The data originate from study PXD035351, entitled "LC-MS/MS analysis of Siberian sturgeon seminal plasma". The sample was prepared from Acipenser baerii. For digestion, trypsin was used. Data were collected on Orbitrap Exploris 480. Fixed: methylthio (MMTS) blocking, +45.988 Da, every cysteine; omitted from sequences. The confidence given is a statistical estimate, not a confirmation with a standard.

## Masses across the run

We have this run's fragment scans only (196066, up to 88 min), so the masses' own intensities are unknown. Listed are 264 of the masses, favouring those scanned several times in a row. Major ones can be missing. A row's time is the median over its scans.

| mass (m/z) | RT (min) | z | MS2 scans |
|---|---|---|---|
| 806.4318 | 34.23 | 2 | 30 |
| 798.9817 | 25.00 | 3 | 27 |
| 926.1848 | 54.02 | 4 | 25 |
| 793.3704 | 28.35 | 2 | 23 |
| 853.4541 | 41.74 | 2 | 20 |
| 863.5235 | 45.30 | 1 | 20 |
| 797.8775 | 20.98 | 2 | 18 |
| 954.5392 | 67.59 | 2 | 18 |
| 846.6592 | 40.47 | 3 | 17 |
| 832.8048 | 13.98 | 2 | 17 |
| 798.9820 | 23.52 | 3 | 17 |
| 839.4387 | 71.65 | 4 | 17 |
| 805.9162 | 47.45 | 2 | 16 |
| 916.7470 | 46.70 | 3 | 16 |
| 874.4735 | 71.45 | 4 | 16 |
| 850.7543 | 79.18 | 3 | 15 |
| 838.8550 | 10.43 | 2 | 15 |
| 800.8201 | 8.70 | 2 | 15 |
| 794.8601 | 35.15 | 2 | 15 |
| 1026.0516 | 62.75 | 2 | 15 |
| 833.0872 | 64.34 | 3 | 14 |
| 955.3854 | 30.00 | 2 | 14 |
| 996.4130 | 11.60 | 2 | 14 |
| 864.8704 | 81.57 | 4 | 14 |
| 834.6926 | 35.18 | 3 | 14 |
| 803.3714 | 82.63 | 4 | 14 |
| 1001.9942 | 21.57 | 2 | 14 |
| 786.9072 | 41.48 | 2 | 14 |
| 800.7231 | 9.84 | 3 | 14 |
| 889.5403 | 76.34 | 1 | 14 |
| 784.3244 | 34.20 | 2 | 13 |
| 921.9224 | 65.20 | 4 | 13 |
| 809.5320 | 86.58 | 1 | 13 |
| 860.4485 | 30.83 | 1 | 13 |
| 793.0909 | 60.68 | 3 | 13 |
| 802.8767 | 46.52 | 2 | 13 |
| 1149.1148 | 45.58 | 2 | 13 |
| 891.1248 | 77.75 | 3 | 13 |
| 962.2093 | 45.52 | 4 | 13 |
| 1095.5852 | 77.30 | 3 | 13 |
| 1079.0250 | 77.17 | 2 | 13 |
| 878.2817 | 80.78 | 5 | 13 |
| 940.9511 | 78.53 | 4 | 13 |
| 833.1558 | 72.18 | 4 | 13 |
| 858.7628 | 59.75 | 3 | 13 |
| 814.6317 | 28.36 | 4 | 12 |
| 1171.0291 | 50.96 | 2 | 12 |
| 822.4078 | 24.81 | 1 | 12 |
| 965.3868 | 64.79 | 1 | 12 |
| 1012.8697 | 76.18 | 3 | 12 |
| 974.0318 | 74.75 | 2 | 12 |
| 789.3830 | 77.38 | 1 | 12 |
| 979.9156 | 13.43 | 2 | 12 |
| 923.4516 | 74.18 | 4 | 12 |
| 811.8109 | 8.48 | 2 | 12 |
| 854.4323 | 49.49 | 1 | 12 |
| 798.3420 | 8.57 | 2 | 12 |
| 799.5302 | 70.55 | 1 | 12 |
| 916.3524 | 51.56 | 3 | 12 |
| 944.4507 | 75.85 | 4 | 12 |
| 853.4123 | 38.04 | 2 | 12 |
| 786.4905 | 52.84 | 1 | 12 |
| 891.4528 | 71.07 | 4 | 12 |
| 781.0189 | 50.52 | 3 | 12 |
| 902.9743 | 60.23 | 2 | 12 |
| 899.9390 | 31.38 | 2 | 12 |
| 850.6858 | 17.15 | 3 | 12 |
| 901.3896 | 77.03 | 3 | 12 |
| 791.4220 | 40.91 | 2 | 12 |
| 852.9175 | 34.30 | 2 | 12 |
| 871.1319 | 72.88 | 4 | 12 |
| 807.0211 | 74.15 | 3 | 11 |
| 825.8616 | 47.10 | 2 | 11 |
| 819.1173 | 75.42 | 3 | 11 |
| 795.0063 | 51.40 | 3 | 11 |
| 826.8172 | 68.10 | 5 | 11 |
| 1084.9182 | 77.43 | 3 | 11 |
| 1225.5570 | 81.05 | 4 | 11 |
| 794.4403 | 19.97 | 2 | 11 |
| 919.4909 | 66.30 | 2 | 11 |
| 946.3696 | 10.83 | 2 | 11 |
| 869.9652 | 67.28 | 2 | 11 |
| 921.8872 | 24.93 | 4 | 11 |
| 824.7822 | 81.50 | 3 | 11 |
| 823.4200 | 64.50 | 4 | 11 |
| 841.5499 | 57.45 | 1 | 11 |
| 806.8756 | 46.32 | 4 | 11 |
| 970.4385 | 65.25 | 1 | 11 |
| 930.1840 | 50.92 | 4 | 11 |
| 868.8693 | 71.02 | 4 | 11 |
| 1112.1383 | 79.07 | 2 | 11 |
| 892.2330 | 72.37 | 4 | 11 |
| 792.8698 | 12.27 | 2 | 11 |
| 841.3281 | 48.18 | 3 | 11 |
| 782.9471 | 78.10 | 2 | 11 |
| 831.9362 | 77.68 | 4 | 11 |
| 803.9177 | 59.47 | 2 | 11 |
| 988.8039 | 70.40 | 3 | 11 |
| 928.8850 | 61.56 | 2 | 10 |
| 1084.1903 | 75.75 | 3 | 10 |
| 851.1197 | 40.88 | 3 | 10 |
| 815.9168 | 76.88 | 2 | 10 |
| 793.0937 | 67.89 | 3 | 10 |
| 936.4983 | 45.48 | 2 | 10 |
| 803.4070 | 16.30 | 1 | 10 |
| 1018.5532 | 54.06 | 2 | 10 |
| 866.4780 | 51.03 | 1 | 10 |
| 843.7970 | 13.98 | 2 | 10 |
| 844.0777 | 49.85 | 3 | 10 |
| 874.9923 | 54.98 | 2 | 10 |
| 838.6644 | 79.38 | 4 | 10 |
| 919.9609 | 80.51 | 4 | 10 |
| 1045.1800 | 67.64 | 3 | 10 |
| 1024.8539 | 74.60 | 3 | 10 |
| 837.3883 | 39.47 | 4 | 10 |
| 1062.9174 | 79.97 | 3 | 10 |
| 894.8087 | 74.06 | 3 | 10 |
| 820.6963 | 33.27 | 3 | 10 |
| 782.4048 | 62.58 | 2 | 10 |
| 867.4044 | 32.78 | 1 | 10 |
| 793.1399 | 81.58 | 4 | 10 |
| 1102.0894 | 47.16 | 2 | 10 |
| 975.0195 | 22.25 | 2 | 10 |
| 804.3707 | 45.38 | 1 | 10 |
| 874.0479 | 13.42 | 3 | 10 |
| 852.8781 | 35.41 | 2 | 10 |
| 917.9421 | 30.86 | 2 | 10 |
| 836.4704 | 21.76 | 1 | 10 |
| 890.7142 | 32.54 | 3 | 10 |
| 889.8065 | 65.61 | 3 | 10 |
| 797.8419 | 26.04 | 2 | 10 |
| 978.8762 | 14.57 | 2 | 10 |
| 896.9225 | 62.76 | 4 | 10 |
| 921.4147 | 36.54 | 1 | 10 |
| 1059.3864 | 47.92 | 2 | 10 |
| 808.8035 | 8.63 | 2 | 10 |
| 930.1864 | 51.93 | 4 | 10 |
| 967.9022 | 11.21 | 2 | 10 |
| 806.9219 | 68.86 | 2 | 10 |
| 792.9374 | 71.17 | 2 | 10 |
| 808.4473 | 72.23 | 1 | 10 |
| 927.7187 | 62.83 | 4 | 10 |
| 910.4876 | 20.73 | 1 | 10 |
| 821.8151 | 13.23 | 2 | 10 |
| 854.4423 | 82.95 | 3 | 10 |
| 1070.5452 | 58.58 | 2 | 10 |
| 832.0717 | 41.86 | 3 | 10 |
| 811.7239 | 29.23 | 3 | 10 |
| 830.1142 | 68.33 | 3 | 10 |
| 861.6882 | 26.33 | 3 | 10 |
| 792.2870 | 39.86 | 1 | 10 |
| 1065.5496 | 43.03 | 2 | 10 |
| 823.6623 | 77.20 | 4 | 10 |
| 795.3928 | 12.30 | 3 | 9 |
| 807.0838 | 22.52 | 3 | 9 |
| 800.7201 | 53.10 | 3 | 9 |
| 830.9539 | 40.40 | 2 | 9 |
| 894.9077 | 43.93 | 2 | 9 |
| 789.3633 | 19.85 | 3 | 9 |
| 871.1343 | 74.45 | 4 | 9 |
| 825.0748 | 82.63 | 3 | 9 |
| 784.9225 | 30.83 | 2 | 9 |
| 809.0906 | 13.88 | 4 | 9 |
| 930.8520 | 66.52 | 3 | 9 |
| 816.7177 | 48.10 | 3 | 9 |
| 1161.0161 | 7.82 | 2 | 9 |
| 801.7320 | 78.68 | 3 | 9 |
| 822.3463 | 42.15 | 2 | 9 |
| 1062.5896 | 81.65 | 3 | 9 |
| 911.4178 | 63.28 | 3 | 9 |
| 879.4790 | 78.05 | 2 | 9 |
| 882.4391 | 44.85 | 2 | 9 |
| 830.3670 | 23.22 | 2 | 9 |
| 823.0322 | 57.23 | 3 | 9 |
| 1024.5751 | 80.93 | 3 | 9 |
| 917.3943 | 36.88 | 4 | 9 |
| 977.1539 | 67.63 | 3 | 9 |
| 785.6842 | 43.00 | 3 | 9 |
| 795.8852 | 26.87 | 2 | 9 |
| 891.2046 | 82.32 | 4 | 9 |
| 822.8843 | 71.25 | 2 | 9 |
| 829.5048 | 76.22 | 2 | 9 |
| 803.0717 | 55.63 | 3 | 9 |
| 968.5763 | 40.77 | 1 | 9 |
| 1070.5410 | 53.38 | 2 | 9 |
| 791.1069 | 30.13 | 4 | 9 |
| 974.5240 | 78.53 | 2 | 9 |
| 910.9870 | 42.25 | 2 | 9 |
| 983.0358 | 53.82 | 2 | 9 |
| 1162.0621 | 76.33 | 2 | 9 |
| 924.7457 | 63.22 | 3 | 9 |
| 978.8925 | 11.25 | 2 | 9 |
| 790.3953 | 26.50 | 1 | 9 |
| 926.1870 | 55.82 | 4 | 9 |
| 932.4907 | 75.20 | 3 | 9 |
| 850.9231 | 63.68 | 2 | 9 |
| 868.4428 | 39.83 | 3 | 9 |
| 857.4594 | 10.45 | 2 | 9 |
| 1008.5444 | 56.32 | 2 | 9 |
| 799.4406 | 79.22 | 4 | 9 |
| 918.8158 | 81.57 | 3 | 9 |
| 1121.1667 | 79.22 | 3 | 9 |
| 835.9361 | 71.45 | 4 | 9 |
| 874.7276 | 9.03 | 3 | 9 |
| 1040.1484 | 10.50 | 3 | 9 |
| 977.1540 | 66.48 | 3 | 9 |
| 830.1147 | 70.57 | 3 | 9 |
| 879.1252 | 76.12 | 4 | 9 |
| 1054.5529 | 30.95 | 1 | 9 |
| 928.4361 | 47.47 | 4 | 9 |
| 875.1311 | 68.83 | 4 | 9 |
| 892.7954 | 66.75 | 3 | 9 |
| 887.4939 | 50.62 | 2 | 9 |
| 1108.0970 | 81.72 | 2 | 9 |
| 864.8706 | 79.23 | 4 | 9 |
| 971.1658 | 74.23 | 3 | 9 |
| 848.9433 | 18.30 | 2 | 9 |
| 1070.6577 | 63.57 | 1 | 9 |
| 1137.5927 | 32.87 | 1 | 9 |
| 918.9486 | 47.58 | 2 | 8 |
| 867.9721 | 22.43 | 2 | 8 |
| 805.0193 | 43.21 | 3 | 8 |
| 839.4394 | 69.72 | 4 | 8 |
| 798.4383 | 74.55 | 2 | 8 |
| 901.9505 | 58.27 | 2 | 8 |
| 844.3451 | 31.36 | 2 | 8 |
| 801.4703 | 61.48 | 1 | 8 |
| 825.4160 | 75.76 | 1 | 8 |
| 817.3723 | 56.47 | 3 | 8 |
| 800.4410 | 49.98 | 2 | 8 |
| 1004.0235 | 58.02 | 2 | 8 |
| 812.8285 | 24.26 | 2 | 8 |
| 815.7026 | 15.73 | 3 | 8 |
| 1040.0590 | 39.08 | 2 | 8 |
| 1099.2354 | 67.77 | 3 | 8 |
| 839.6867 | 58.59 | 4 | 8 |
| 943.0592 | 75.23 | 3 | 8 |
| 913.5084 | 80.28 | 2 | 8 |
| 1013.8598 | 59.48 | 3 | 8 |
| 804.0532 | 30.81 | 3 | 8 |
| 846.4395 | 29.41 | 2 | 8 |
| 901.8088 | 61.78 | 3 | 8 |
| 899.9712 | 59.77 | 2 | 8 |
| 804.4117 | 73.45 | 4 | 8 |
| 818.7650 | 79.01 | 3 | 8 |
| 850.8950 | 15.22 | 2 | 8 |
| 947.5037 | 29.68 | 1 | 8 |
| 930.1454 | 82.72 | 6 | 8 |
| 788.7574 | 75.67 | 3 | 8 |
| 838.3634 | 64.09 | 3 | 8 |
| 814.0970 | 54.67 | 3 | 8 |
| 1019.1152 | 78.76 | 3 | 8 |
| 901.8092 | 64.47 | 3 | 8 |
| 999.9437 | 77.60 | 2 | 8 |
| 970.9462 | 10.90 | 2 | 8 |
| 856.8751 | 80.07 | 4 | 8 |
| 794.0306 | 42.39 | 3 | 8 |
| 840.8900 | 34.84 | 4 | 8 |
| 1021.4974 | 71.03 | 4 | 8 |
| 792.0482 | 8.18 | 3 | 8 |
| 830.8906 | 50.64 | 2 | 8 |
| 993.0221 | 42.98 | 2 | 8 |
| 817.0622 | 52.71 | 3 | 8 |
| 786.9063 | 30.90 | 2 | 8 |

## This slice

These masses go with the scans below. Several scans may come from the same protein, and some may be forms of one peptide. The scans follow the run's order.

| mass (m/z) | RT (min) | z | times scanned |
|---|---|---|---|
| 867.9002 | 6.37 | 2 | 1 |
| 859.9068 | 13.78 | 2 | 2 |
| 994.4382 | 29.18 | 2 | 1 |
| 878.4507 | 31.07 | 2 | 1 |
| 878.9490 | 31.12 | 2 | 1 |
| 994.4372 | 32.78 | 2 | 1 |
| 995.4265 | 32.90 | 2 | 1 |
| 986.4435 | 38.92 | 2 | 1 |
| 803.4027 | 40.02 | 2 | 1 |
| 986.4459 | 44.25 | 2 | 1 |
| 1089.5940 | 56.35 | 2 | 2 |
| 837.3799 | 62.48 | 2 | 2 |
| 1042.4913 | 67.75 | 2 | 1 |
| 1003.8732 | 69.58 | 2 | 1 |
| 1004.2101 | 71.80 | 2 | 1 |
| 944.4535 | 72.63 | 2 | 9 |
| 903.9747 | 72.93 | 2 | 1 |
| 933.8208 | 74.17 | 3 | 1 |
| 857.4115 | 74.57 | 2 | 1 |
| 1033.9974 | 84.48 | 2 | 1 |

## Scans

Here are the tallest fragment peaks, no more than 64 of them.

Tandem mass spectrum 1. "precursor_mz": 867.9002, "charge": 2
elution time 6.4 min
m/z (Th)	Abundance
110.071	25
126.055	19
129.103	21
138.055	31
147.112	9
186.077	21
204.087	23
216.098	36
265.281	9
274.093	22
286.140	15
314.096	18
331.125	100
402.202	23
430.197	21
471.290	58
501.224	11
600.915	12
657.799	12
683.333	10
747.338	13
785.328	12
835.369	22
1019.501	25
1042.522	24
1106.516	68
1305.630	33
Suggested sequence: SQDVAQSADSM(+15.99)QPVQK
Confidence: 0.99
Competing matches: none
Source protein: Otoancorin (EOD39_5377, A0A444UEA7, Acipenser ruthenus)
Fragment annotation:
ion	m/z
y1-H2O	129.103
y1	147.112
b2	216.098
internal DVA	286.140
b3-NH3	314.096
b3	331.125
a4	402.202
b4	430.197
y4	471.290
b5	501.224
y9	1019.501
y10-CH4SO	1042.522
y10	1106.516
y12	1305.630

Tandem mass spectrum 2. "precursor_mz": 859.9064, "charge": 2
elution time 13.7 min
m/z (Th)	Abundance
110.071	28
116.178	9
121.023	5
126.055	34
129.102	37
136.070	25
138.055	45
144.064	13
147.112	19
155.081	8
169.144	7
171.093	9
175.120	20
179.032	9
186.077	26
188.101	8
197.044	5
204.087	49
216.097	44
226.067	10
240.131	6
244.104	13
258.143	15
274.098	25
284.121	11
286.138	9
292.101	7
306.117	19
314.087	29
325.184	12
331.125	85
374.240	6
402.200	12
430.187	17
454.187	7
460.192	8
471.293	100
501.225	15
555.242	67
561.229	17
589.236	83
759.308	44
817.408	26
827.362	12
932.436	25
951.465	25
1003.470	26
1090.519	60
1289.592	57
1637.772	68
Compared with scan 1, this peptide measures about 15.99 Da lighter. Recurring here: that scan's b2, b3, b4, b5, y1 and y4. Moved by the same mass: scan 1's y10 to 1090.519.
Suggested sequence: SQDVAQSADSMQPVQK
Confidence: 0.99
Competing matches: none
Source protein: Otoancorin (EOD39_5377, A0A444UEA7, Acipenser ruthenus)
Fragment annotation:
ion	m/z
y1-H2O	129.102
y1	147.112
a2	188.101
b2	216.097
y2-NH3	258.143
internal DVA	286.138
internal QPV	325.184
b3	331.125
y3	374.240
b4	430.187
y4	471.293
b5	501.225
y7	817.408
y8	932.436
y9	1003.470
y10	1090.519
y12	1289.592

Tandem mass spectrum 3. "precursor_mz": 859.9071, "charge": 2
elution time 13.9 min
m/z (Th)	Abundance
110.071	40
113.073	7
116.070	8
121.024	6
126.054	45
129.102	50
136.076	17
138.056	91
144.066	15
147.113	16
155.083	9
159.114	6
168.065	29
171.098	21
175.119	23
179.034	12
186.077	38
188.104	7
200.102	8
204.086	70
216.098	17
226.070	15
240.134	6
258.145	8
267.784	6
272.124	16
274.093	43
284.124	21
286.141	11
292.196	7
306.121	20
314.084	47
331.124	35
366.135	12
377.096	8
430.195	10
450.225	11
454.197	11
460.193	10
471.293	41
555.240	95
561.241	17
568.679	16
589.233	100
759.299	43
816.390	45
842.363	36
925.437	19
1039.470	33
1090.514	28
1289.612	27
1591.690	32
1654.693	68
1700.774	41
The same precursor as scan 2 and at about the same time. Shared peaks include scan 2's b2, b3, b4, y1, y4, y10 and y12.
Suggested sequence: SQDVAQSADSMQPVQK
Confidence: 0.90
Competing matches: none
Source protein: Otoancorin (EOD39_5377, A0A444UEA7, Acipenser ruthenus)
Fragment annotation:
ion	m/z
y1-H2O	129.102
y1	147.113
a2	188.104
b2	216.098
y2-NH3	258.145
b3	331.124
b4	430.195
y4	471.293
y15++	816.390
y10	1090.514
y12	1289.612

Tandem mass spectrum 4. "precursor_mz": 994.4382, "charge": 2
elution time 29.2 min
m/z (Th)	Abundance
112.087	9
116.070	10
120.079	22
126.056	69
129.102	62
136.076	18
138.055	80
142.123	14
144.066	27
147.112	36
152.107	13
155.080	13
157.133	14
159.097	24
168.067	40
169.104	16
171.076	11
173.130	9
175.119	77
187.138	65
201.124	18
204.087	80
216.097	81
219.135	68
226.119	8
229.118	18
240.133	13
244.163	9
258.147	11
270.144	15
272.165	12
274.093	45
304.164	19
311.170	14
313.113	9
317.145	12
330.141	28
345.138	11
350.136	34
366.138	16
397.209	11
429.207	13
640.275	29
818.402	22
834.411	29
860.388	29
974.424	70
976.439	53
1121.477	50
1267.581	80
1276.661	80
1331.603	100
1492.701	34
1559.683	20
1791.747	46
Suggested sequence: SQNVNNPIM(+15.99)GGSFNDYSK
Confidence: 0.99
Competing matches: none
Source protein: Relaxin-3 (EOD39_11063, A0A662YUJ9, Acipenser ruthenus)
Fragment annotation:
ion	m/z
immonium F	120.079
y1-H2O	129.102
immonium Y	136.076
y1	147.112
b2	216.097
b3-NH3	313.113
b3	330.141
y3	397.209
b4	429.207
b6-NH3	640.275
y7	860.388
y9	974.424
y10	1121.477
y12	1331.603
y14	1559.683

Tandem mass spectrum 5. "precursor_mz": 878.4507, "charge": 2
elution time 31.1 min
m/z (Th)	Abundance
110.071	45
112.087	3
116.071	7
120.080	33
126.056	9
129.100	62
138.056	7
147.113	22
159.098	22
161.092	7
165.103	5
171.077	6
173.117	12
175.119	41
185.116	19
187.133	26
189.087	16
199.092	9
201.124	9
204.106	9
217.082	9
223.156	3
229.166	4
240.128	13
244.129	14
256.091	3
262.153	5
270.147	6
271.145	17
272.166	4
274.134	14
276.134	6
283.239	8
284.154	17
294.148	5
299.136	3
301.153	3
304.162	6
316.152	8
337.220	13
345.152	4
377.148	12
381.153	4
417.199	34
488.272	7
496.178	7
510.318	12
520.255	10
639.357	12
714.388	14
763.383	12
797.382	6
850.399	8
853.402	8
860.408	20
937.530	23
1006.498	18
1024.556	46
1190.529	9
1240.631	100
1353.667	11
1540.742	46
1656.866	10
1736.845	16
Suggested sequence: TSLDVSESGQLEHVVR
Confidence: 0.99
Competing matches: none
Source protein: 6-phosphofructokinase (EOD39_13886, A0A662YME0, Acipenser ruthenus)
Fragment annotation:
ion	m/z
immonium H	110.071
immonium R-NH3	112.087
a2	161.092
b2-H2O	171.077
y1	175.119
b2	189.087
internal SLD	316.152
b4	417.199
y4	510.318
y5	639.357
y8	937.530
y9	1024.556
y11	1240.631

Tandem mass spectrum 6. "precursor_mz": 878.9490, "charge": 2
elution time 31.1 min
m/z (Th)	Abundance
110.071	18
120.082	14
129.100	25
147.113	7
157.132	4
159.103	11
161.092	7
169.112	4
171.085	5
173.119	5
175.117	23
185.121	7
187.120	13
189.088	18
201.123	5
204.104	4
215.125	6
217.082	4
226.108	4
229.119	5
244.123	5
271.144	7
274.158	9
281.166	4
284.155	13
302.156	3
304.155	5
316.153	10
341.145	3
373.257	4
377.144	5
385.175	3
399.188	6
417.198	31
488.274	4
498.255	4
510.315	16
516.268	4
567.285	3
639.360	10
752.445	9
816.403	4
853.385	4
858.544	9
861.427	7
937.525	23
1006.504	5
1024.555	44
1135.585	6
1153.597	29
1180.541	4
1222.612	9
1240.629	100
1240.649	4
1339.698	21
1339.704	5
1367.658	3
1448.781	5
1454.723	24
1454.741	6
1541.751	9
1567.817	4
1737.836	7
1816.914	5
Suggested sequence: TSLDVSESGQLEHVVR selected as M+1
Confidence: 0.99
Competing matches: none
Source protein: 6-phosphofructokinase (EOD39_13886, A0A662YME0, Acipenser ruthenus)
Fragment annotation:
ion	m/z
immonium H	110.071
a2	161.092
y1	175.117
b2	189.088
internal SL	201.123
internal SE	217.082
internal LD	229.119
internal SLD	316.153
y3	373.257
b4-H2O	399.188
b4	417.198
a5	488.274
b5-H2O	498.255
y4	510.315
b5	516.268
y5	639.360
y6	752.445
y8	937.525
y9	1024.555
y10-H2O	1135.585
y10	1153.597
y11-H2O	1222.612
y11	1240.629
y12	1339.698
y13	1454.723
y14	1567.817

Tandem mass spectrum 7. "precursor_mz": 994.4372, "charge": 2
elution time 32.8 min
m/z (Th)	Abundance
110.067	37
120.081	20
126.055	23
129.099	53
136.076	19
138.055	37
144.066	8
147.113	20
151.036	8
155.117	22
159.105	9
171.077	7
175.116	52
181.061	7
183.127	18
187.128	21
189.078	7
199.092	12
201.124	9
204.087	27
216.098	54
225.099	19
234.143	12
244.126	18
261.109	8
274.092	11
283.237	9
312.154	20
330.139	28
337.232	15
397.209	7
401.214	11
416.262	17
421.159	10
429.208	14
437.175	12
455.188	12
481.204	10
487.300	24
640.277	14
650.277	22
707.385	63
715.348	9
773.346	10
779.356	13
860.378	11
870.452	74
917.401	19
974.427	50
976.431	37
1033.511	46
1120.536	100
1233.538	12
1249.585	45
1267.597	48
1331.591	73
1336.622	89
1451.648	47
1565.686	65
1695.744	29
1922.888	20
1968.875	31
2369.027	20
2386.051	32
The same precursor as scan 4, but 4 min later. The peaks in common include scan 4's b2, b3, b4, y1, y3, y7, y9 and y12.
Suggested sequence: SQNVNNPIM(+15.99)GGSFNDYSK
Confidence: 0.90
Competing matches: none
Source protein: Relaxin-3 (EOD39_11063, A0A662YUJ9, Acipenser ruthenus)
Fragment annotation:
ion	m/z
immonium F	120.081
immonium Y	136.076
y1	147.113
b2	216.098
y2	234.143
b3	330.139
y3	397.209
a4	401.214
b4	429.208
b6-NH3	640.277
y6	773.346
y7	860.378
y8	917.401
y9	974.427
y12-CH4SO	1267.597
y12	1331.591

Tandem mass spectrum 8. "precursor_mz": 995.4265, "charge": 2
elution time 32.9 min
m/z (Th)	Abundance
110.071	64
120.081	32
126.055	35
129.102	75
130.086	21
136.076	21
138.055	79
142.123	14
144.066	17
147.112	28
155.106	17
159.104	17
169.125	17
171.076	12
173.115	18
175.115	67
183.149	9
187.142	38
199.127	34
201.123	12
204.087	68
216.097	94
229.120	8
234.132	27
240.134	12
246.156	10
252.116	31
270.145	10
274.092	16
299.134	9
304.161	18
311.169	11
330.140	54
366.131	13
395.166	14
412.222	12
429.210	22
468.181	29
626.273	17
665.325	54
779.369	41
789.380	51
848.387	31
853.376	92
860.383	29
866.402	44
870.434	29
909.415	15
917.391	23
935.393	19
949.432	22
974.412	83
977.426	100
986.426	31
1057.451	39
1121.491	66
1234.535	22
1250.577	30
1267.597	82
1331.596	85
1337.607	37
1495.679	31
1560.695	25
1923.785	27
Relative to scan 4, the neutral mass is about 1.98 Da heavier. Shared peaks include that scan's b2, b3, b4, y1, y7, y9 and y12.
Suggested sequence: SQNVN(+0.98)N(+0.98)PIM(+15.99)GGSFNDYSK
Confidence: 0.65
Competing matches: SQNVN(+0.98)NPIM(+15.99)GGSFNDYSK selected as M+1, 0.25; SQNVNN(+0.98)PIM(+15.99)GGSFNDYSK selected as M+1, 0.10
Either deamidation, or the instrument picked a heavier isotope.
Source protein: Relaxin-3 (EOD39_11063, A0A662YUJ9, Acipenser ruthenus)
Fragment annotation (top candidate):
ion	m/z
immonium F	120.081
y1-H2O	129.102
y1-NH3	130.086
immonium Y	136.076
y1	147.112
b2	216.097
b3	330.140
internal DYS	366.131
b4	429.210
y5	626.273
y7	860.383
y8	917.391
y9	974.412
parent-H2O++	986.426
y10-CH4SO	1057.451
y11	1234.535
y12-CH4SO	1267.597
y12	1331.596

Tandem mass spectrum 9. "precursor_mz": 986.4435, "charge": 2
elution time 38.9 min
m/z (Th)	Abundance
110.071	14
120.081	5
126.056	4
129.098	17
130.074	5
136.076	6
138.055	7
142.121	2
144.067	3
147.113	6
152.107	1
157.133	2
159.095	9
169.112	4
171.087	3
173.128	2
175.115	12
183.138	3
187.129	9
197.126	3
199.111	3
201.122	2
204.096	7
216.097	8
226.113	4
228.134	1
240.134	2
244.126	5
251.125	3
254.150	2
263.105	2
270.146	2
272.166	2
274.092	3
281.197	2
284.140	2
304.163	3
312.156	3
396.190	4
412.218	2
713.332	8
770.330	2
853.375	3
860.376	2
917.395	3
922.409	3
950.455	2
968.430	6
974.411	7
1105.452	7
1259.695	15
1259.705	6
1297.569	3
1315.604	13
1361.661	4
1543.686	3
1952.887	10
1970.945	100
Against scan 7, this peptide measures about 15.99 Da lighter. Recurring here: that scan's b2, y1, y7, y8 and y9. Shifted by that mass: scan 7's y12 to 1315.604.
Suggested sequence: SQNVNNPIMGGSFNDYSK
Confidence: 0.90
Competing matches: none
Source protein: Relaxin-3 (EOD39_11063, A0A662YUJ9, Acipenser ruthenus)
Fragment annotation:
ion	m/z
immonium F	120.081
immonium Y	136.076
y1	147.113
b2	216.097
y7	860.376
y8	917.395
y9	974.411
y10	1105.452
y12-H2O	1297.569
y12	1315.604
y14	1543.686

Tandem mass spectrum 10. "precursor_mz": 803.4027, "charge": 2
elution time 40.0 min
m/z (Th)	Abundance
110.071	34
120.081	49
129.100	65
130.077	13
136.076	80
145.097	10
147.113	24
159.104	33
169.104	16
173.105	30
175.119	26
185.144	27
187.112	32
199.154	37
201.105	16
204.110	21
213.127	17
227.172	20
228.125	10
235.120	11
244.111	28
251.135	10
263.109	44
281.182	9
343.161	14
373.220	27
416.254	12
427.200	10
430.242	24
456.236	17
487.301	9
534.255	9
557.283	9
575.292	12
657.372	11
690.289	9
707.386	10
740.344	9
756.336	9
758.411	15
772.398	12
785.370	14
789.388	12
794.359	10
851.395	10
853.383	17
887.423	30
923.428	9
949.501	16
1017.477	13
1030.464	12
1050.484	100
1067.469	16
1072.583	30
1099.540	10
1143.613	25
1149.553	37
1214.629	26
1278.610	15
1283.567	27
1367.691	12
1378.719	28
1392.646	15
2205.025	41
Suggested sequence: VLNEVYDDLNPGTR selected as M+1
Confidence: 0.98
Competing matches: none
Source protein: Otoancorin (EOD39_5377, A0A444UEA7, Acipenser ruthenus)
Fragment annotation:
ion	m/z
immonium Y	136.076
y1	175.119
internal NEV	343.161
y4	430.242
y10++	575.292
y6	657.372
y7	772.398
y8	887.423
y9	1050.484
y10	1149.553
y11	1278.610
y12	1392.646

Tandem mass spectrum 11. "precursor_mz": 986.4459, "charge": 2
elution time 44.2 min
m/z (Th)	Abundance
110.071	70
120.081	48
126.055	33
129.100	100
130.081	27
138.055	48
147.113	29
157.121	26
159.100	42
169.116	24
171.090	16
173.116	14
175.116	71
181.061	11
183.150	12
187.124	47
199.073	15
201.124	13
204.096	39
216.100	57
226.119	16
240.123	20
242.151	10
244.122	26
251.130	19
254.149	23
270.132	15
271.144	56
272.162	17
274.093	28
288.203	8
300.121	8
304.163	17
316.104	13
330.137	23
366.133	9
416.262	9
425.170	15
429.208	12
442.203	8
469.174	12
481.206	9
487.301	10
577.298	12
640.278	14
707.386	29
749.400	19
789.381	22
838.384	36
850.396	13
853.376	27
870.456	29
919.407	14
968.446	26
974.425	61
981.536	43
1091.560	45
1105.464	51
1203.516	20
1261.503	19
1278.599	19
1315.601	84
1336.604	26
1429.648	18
The same precursor as scan 9, but 5 min later. Shared peaks include that scan's b2, y1, y9, y10 and y12.
Suggested sequence: SQNVNNPIMGGSFNDYSK
Confidence: 0.90
Competing matches: none
Source protein: Relaxin-3 (EOD39_11063, A0A662YUJ9, Acipenser ruthenus)
Fragment annotation:
ion	m/z
immonium F	120.081
y1	147.113
b2-NH3	199.073
b2	216.100
b3	330.137
internal DYS	366.133
b4	429.208
internal NVNN	442.203
b6-NH3	640.278
b8-NH3	850.396
y9	974.425
y10	1105.464
y12	1315.601
y13	1429.648

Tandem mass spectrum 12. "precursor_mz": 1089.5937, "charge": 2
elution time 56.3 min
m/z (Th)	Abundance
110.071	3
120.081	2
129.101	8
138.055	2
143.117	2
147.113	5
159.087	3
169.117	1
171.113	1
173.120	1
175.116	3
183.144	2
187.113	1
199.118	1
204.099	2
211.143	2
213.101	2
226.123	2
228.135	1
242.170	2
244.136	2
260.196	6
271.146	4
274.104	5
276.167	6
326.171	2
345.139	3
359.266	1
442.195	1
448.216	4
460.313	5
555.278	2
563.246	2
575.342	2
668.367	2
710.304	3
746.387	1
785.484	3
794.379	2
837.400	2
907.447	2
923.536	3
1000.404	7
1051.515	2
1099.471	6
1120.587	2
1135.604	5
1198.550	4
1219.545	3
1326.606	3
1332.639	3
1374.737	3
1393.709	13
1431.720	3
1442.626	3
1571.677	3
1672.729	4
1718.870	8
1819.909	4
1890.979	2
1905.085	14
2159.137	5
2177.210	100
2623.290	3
Suggested sequence: SADAPLIVRPDSGNPLDTVLK
Confidence: 0.99
Competing matches: none
Source protein: Nicotinamide phosphoribosyltransferase (EOD39_6283, A0A444UAM8, Acipenser ruthenus)
Fragment annotation:
ion	m/z
y1-H2O	129.101
y1	147.113
y2	260.196
b3	274.104
internal PLD	326.171
b4	345.139
y3	359.266
b5	442.195
y4	460.313
b6	555.278
y5	575.342
b7	668.367
y7	785.484
b9	923.536
b11	1135.604
b14	1393.709
b17	1718.870
b18	1819.909
y18	1905.085

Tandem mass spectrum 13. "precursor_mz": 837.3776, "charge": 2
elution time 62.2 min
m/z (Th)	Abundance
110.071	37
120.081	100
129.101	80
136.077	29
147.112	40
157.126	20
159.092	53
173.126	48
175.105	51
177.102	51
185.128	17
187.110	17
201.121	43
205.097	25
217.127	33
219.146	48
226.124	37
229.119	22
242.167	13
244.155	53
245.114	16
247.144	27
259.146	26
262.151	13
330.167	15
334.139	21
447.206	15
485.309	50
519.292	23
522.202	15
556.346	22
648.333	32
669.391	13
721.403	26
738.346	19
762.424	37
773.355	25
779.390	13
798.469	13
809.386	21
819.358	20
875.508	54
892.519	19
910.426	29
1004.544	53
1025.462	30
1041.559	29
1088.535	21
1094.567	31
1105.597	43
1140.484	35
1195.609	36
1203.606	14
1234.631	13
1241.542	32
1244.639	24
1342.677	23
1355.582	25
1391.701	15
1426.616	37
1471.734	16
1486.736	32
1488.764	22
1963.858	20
Suggested sequence: VFANTDDTACLLGMR selected as M+1
Confidence: 0.99
Competing matches: none
Source protein: 6-phosphofructokinase (EOD39_13886, A0A662YME0, Acipenser ruthenus)
Fragment annotation:
ion	m/z
immonium F	120.081
a2	219.146
b2	247.144
y8-NH3++	447.206
y6	738.346
y7	809.386
y8	910.426
y9	1025.462
y10	1140.484
y11	1241.542
y12	1355.582
y13	1426.616

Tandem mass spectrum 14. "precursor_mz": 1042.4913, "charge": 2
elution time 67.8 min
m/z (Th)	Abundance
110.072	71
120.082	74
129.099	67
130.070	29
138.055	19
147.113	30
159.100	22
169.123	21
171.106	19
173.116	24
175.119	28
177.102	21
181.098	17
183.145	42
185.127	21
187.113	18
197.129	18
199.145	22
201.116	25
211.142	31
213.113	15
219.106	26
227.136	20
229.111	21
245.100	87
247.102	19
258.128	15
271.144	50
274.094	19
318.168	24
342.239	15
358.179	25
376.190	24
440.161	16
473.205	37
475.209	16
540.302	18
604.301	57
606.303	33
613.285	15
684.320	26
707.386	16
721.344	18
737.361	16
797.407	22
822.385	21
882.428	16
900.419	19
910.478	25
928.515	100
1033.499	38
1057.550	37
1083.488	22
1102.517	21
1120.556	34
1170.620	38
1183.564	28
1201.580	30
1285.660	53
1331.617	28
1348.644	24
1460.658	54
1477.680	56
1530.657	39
Suggested sequence: (+42.01)-MEHSGTDFNILLATDSYK
Confidence: 0.90
Competing matches: none
Source protein: Nicotinamide phosphoribosyltransferase (EOD39_6283, A0A444UAM8, Acipenser ruthenus)
Fragment annotation:
ion	m/z
immonium H	110.072
immonium F	120.082
y1	147.113
b3	440.161
y5	613.285
y6	684.320
y7	797.407
y16-H2O++	882.428
y8	910.478

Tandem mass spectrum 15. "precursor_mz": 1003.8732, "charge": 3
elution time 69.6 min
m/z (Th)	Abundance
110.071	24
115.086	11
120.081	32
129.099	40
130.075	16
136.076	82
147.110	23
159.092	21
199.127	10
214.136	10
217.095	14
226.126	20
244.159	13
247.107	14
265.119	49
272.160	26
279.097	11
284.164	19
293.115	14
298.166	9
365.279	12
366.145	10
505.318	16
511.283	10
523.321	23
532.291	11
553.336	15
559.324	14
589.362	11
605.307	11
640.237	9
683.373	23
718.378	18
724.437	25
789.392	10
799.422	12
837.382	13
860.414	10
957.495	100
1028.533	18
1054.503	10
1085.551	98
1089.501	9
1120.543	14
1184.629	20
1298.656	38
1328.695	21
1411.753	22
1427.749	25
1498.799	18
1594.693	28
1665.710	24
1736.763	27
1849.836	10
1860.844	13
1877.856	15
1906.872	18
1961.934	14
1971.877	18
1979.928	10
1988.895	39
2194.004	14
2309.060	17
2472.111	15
Suggested sequence: KPQSELPISSFNVAVLNVGAPAAGMNAAVR selected as M+1
Confidence: 0.90
Competing matches: none
Source protein: 6-phosphofructokinase (EOD39_13886, A0A662YME0, Acipenser ruthenus)
Fragment annotation:
ion	m/z
immonium F	120.081
b6	683.373
y7	718.378
y8	789.392
b15++	799.422
y10	957.495
y11	1028.533
y12	1085.551
y13	1184.629
y14	1298.656
b12	1328.695
y15	1411.753
b13	1427.749
b14	1498.799

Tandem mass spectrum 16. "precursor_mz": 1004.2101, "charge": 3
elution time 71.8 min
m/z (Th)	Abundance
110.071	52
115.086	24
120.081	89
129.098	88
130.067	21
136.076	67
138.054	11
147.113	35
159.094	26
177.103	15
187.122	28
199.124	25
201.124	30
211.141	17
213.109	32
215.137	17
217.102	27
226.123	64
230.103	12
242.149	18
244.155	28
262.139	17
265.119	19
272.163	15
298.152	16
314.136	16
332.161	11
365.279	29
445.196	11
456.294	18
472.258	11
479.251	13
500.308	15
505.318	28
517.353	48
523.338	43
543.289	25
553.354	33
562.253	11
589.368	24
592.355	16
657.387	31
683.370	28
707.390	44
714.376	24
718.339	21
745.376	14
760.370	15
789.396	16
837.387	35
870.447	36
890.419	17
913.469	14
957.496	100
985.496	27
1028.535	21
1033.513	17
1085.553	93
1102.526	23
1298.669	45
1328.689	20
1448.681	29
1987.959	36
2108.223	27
Suggested sequence: KPQSELPISSFNVAVLNVGAPAAGMNAAVR selected as M+2
Confidence: 0.90
Competing matches: none
Source protein: 6-phosphofructokinase (EOD39_13886, A0A662YME0, Acipenser ruthenus)
Fragment annotation:
ion	m/z
immonium F	120.081
internal AAV	242.149
y10++	479.251
y12++	543.289
b6	683.370
b13++	714.376
y8	789.396
y10	957.496
y11	1028.535
y12	1085.553
y14	1298.669
b12	1328.689

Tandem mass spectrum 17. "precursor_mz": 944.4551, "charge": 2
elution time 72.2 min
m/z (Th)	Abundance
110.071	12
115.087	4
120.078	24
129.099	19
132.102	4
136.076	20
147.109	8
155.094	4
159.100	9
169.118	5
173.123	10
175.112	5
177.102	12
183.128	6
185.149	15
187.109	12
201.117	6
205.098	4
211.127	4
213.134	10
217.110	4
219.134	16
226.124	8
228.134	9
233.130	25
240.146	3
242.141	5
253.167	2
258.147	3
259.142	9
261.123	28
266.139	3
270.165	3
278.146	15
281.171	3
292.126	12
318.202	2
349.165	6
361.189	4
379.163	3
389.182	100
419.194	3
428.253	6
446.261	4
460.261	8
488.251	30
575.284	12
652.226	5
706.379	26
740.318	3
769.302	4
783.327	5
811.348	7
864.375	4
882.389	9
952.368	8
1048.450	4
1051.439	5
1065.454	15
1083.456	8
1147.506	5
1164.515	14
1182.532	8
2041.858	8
Suggested sequence: YAGTLCRNGTVTESITR
Confidence: 0.90
Competing matches: none
Source protein: Putative RNA-binding protein 19 (EOD39_9251, A0A662YWW8, Acipenser ruthenus)
Fragment annotation:
ion	m/z
immonium Y	136.076
b3	292.126
b7	811.348
b10-H2O	1065.454
b10	1083.456
b11-H2O	1164.515
b11	1182.532

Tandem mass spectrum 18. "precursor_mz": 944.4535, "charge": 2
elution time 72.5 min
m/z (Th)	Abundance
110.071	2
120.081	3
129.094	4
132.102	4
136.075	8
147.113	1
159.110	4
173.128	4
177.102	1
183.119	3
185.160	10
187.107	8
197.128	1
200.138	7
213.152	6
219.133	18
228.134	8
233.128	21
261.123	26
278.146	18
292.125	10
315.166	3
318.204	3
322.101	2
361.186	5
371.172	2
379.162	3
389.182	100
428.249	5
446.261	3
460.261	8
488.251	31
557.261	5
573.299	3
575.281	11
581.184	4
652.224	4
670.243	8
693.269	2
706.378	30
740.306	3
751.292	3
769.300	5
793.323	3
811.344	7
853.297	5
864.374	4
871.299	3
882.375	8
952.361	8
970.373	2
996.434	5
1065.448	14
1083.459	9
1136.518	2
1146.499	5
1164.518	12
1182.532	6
The same precursor as scan 17 and at about the same time. The peaks in common include scan 17's b3, b7, b10 and b11.
Suggested sequence: YAGTLCRNGTVTESITR
Confidence: 0.90
Competing matches: none
Source protein: Putative RNA-binding protein 19 (EOD39_9251, A0A662YWW8, Acipenser ruthenus)
Fragment annotation:
ion	m/z
immonium Y	136.075
b3	292.125
b5-H2O	488.251
y6	706.378
b7	811.344
b10-H2O	1065.448
b10	1083.459
b11-H2O	1164.518
b11	1182.532

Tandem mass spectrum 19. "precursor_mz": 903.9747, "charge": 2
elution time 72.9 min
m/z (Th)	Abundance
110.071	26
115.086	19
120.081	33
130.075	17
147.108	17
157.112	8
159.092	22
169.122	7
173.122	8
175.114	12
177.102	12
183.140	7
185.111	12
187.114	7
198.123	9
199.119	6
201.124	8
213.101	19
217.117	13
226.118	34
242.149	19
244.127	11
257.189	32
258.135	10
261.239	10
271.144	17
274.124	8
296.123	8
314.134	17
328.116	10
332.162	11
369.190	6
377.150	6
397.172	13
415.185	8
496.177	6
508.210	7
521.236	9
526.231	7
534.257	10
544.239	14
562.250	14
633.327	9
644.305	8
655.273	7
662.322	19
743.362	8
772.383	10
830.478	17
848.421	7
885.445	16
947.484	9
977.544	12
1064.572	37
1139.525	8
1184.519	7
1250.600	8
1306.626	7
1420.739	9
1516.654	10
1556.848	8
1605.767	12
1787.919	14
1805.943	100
Suggested sequence: WSIENISFGSGGALLQK
Confidence: 0.90
Competing matches: none
Source protein: Nicotinamide phosphoribosyltransferase (EOD39_6283, A0A444UAM8, Acipenser ruthenus)
Fragment annotation:
ion	m/z
immonium F	120.081
immonium W	159.092
b3-H2O	369.190
b6	743.362
y9	830.478
y10	977.544
y11	1064.572
b13	1306.626
y14	1420.739

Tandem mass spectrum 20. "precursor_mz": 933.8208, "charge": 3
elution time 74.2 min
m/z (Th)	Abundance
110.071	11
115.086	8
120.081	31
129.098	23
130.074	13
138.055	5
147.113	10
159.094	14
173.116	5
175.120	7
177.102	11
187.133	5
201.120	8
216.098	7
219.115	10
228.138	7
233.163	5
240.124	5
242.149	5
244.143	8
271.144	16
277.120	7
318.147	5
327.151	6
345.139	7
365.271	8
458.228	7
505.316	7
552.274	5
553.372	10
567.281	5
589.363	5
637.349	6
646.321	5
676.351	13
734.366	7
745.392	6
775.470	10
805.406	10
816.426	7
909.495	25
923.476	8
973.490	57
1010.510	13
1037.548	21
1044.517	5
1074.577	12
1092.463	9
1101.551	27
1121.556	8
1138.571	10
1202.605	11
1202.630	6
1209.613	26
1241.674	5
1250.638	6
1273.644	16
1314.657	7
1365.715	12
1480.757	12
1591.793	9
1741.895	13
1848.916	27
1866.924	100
Suggested sequence: QSELPISSFNVAVLNVGAPAAGM(+15.99)NAAVR
Confidence: 0.85
Competing matches: none
Source protein: 6-phosphofructokinase (EOD39_13886, A0A662YME0, Acipenser ruthenus)
Fragment annotation:
ion	m/z
immonium F	120.081
y3++	173.116
y1	175.120
b2	216.098
internal AAV	242.149
b3	345.139
b4	458.228
internal PISSFN	646.321
y7	734.366
y8	805.406
y10-CH4SO	909.495
y10	973.490
y12-CH4SO	1037.548
y11	1044.517
y12	1101.551
b11	1202.605
b12	1273.644
y14	1314.657

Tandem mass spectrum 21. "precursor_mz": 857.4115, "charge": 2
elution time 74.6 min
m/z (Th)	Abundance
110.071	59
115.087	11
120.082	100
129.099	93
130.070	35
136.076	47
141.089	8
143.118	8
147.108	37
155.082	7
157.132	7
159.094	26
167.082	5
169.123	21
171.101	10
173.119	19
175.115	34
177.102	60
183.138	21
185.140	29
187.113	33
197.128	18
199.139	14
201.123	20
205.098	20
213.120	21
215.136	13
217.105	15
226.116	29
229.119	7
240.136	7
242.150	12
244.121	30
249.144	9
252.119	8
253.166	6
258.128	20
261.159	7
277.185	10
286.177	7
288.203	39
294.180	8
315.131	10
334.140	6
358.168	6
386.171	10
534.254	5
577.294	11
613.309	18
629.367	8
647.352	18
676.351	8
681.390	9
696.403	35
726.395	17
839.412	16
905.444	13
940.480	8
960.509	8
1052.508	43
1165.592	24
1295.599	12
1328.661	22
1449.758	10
Suggested sequence: GADAAYIFEEPFDIR
Confidence: 0.99
Competing matches: none
Source protein: 6-phosphofructokinase (EOD39_13886, A0A662YME0, Acipenser ruthenus)
Fragment annotation:
ion	m/z
immonium F	120.082
immonium Y	136.076
y2	288.203
b4	315.131
b5	386.171
y5	647.352
y7	905.444
y8	1052.508
y9	1165.592
y10	1328.661

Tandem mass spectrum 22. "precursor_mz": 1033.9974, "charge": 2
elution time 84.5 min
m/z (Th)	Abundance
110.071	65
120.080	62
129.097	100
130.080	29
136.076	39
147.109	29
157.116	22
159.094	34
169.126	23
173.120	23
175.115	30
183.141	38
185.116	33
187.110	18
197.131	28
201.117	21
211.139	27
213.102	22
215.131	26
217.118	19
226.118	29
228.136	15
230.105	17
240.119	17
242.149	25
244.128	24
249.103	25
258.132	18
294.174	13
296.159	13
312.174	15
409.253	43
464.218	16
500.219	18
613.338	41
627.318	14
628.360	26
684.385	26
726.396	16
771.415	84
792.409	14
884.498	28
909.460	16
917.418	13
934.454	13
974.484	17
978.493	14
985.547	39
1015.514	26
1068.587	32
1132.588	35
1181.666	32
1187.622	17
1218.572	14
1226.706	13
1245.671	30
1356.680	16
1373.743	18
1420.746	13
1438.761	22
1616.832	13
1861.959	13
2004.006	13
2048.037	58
Suggested sequence: KDRSGNMLSMGYGFVEFK selected as M+1
Confidence: 0.35
Competing matches: QTLELARNPAMMQEM(+15.99)MR selected as M+1, 0.10
Another sequence also explains some of the peaks.
Source protein: Putative RNA-binding protein 19 (EOD39_9251, A0A662YWW8, Acipenser ruthenus), if the peptide is right
Fragment annotation (top candidate):
ion	m/z
immonium F	120.080
immonium Y	136.076
b2-H2O	226.118
b2	244.128
y6	726.396

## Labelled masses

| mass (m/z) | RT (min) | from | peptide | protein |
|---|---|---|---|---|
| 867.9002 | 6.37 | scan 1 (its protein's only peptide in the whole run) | SQDVAQSADSM(+15.99)QPVQK | Otoancorin (A0A444UEA7) (rests on one peptide) |
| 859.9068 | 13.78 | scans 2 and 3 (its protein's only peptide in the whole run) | SQDVAQSADSMQPVQK | Otoancorin (A0A444UEA7) (rests on one peptide) |
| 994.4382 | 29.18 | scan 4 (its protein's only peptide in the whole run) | SQNVNNPIM(+15.99)GGSFNDYSK | Relaxin-3 (A0A662YUJ9) (rests on one peptide) |
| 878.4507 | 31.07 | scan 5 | TSLDVSESGQLEHVVR | 6-phosphofructokinase (A0A662YME0) |
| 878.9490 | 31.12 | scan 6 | TSLDVSESGQLEHVVR selected as M+1 | 6-phosphofructokinase (A0A662YME0) |
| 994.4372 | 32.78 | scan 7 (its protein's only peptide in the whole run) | SQNVNNPIM(+15.99)GGSFNDYSK | Relaxin-3 (A0A662YUJ9) (rests on one peptide) |
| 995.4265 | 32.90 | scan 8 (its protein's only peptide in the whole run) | SQNVN(+0.98)N(+0.98)PIM(+15.99)GGSFNDYSK (uncertain) | Relaxin-3 (A0A662YUJ9) (rests on one peptide) |
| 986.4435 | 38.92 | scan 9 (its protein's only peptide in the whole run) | SQNVNNPIMGGSFNDYSK | Relaxin-3 (A0A662YUJ9) (rests on one peptide) |
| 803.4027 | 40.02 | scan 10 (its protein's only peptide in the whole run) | VLNEVYDDLNPGTR selected as M+1 | Otoancorin (A0A444UEA7) (rests on one peptide) |
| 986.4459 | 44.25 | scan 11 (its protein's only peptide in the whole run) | SQNVNNPIMGGSFNDYSK | Relaxin-3 (A0A662YUJ9) (rests on one peptide) |
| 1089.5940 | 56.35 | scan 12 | SADAPLIVRPDSGNPLDTVLK | Nicotinamide phosphoribosyltransferase (A0A444UAM8) |
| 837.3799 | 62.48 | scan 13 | VFANTDDTACLLGMR selected as M+1 | 6-phosphofructokinase (A0A662YME0) |
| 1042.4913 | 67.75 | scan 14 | (+42.01)-MEHSGTDFNILLATDSYK | Nicotinamide phosphoribosyltransferase (A0A444UAM8) |
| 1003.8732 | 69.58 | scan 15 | KPQSELPISSFNVAVLNVGAPAAGMNAAVR selected as M+1 | 6-phosphofructokinase (A0A662YME0) |
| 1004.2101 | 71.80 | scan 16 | KPQSELPISSFNVAVLNVGAPAAGMNAAVR selected as M+2 | 6-phosphofructokinase (A0A662YME0) |
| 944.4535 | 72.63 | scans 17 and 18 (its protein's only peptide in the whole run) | YAGTLCRNGTVTESITR | Putative RNA-binding protein 19 (A0A662YWW8) (rests on one peptide) |
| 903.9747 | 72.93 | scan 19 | WSIENISFGSGGALLQK | Nicotinamide phosphoribosyltransferase (A0A444UAM8) |
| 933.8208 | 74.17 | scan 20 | QSELPISSFNVAVLNVGAPAAGM(+15.99)NAAVR | 6-phosphofructokinase (A0A662YME0) |
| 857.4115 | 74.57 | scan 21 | GADAAYIFEEPFDIR | 6-phosphofructokinase (A0A662YME0) |
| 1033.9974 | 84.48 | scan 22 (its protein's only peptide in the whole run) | KDRSGNMLSMGYGFVEFK selected as M+1 (only a guess) | Putative RNA-binding protein 19 (A0A662YWW8), if the peptide is right (rests on one peptide) |

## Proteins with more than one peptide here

- Scans 1, 2, 3 and 10: 2 peptides of Otoancorin (EOD39_5377, A0A444UEA7, Acipenser ruthenus). These scans cover residues 89-102 and 371-386 of its 846 residues.
- Scans 5, 6, 13, 15, 16, 20 and 21: 5 peptides of 6-phosphofructokinase (EOD39_13886, A0A662YME0, Acipenser ruthenus). These scans cover residues 426-455, 622-636, 733-747 and 790-805 of its 817 residues.
- Scans 12, 14 and 19: 3 peptides of Nicotinamide phosphoribosyltransferase (EOD39_6283, A0A444UAM8, Acipenser ruthenus). These scans cover residues 1-18, 247-267 and 317-333 of its 661 residues.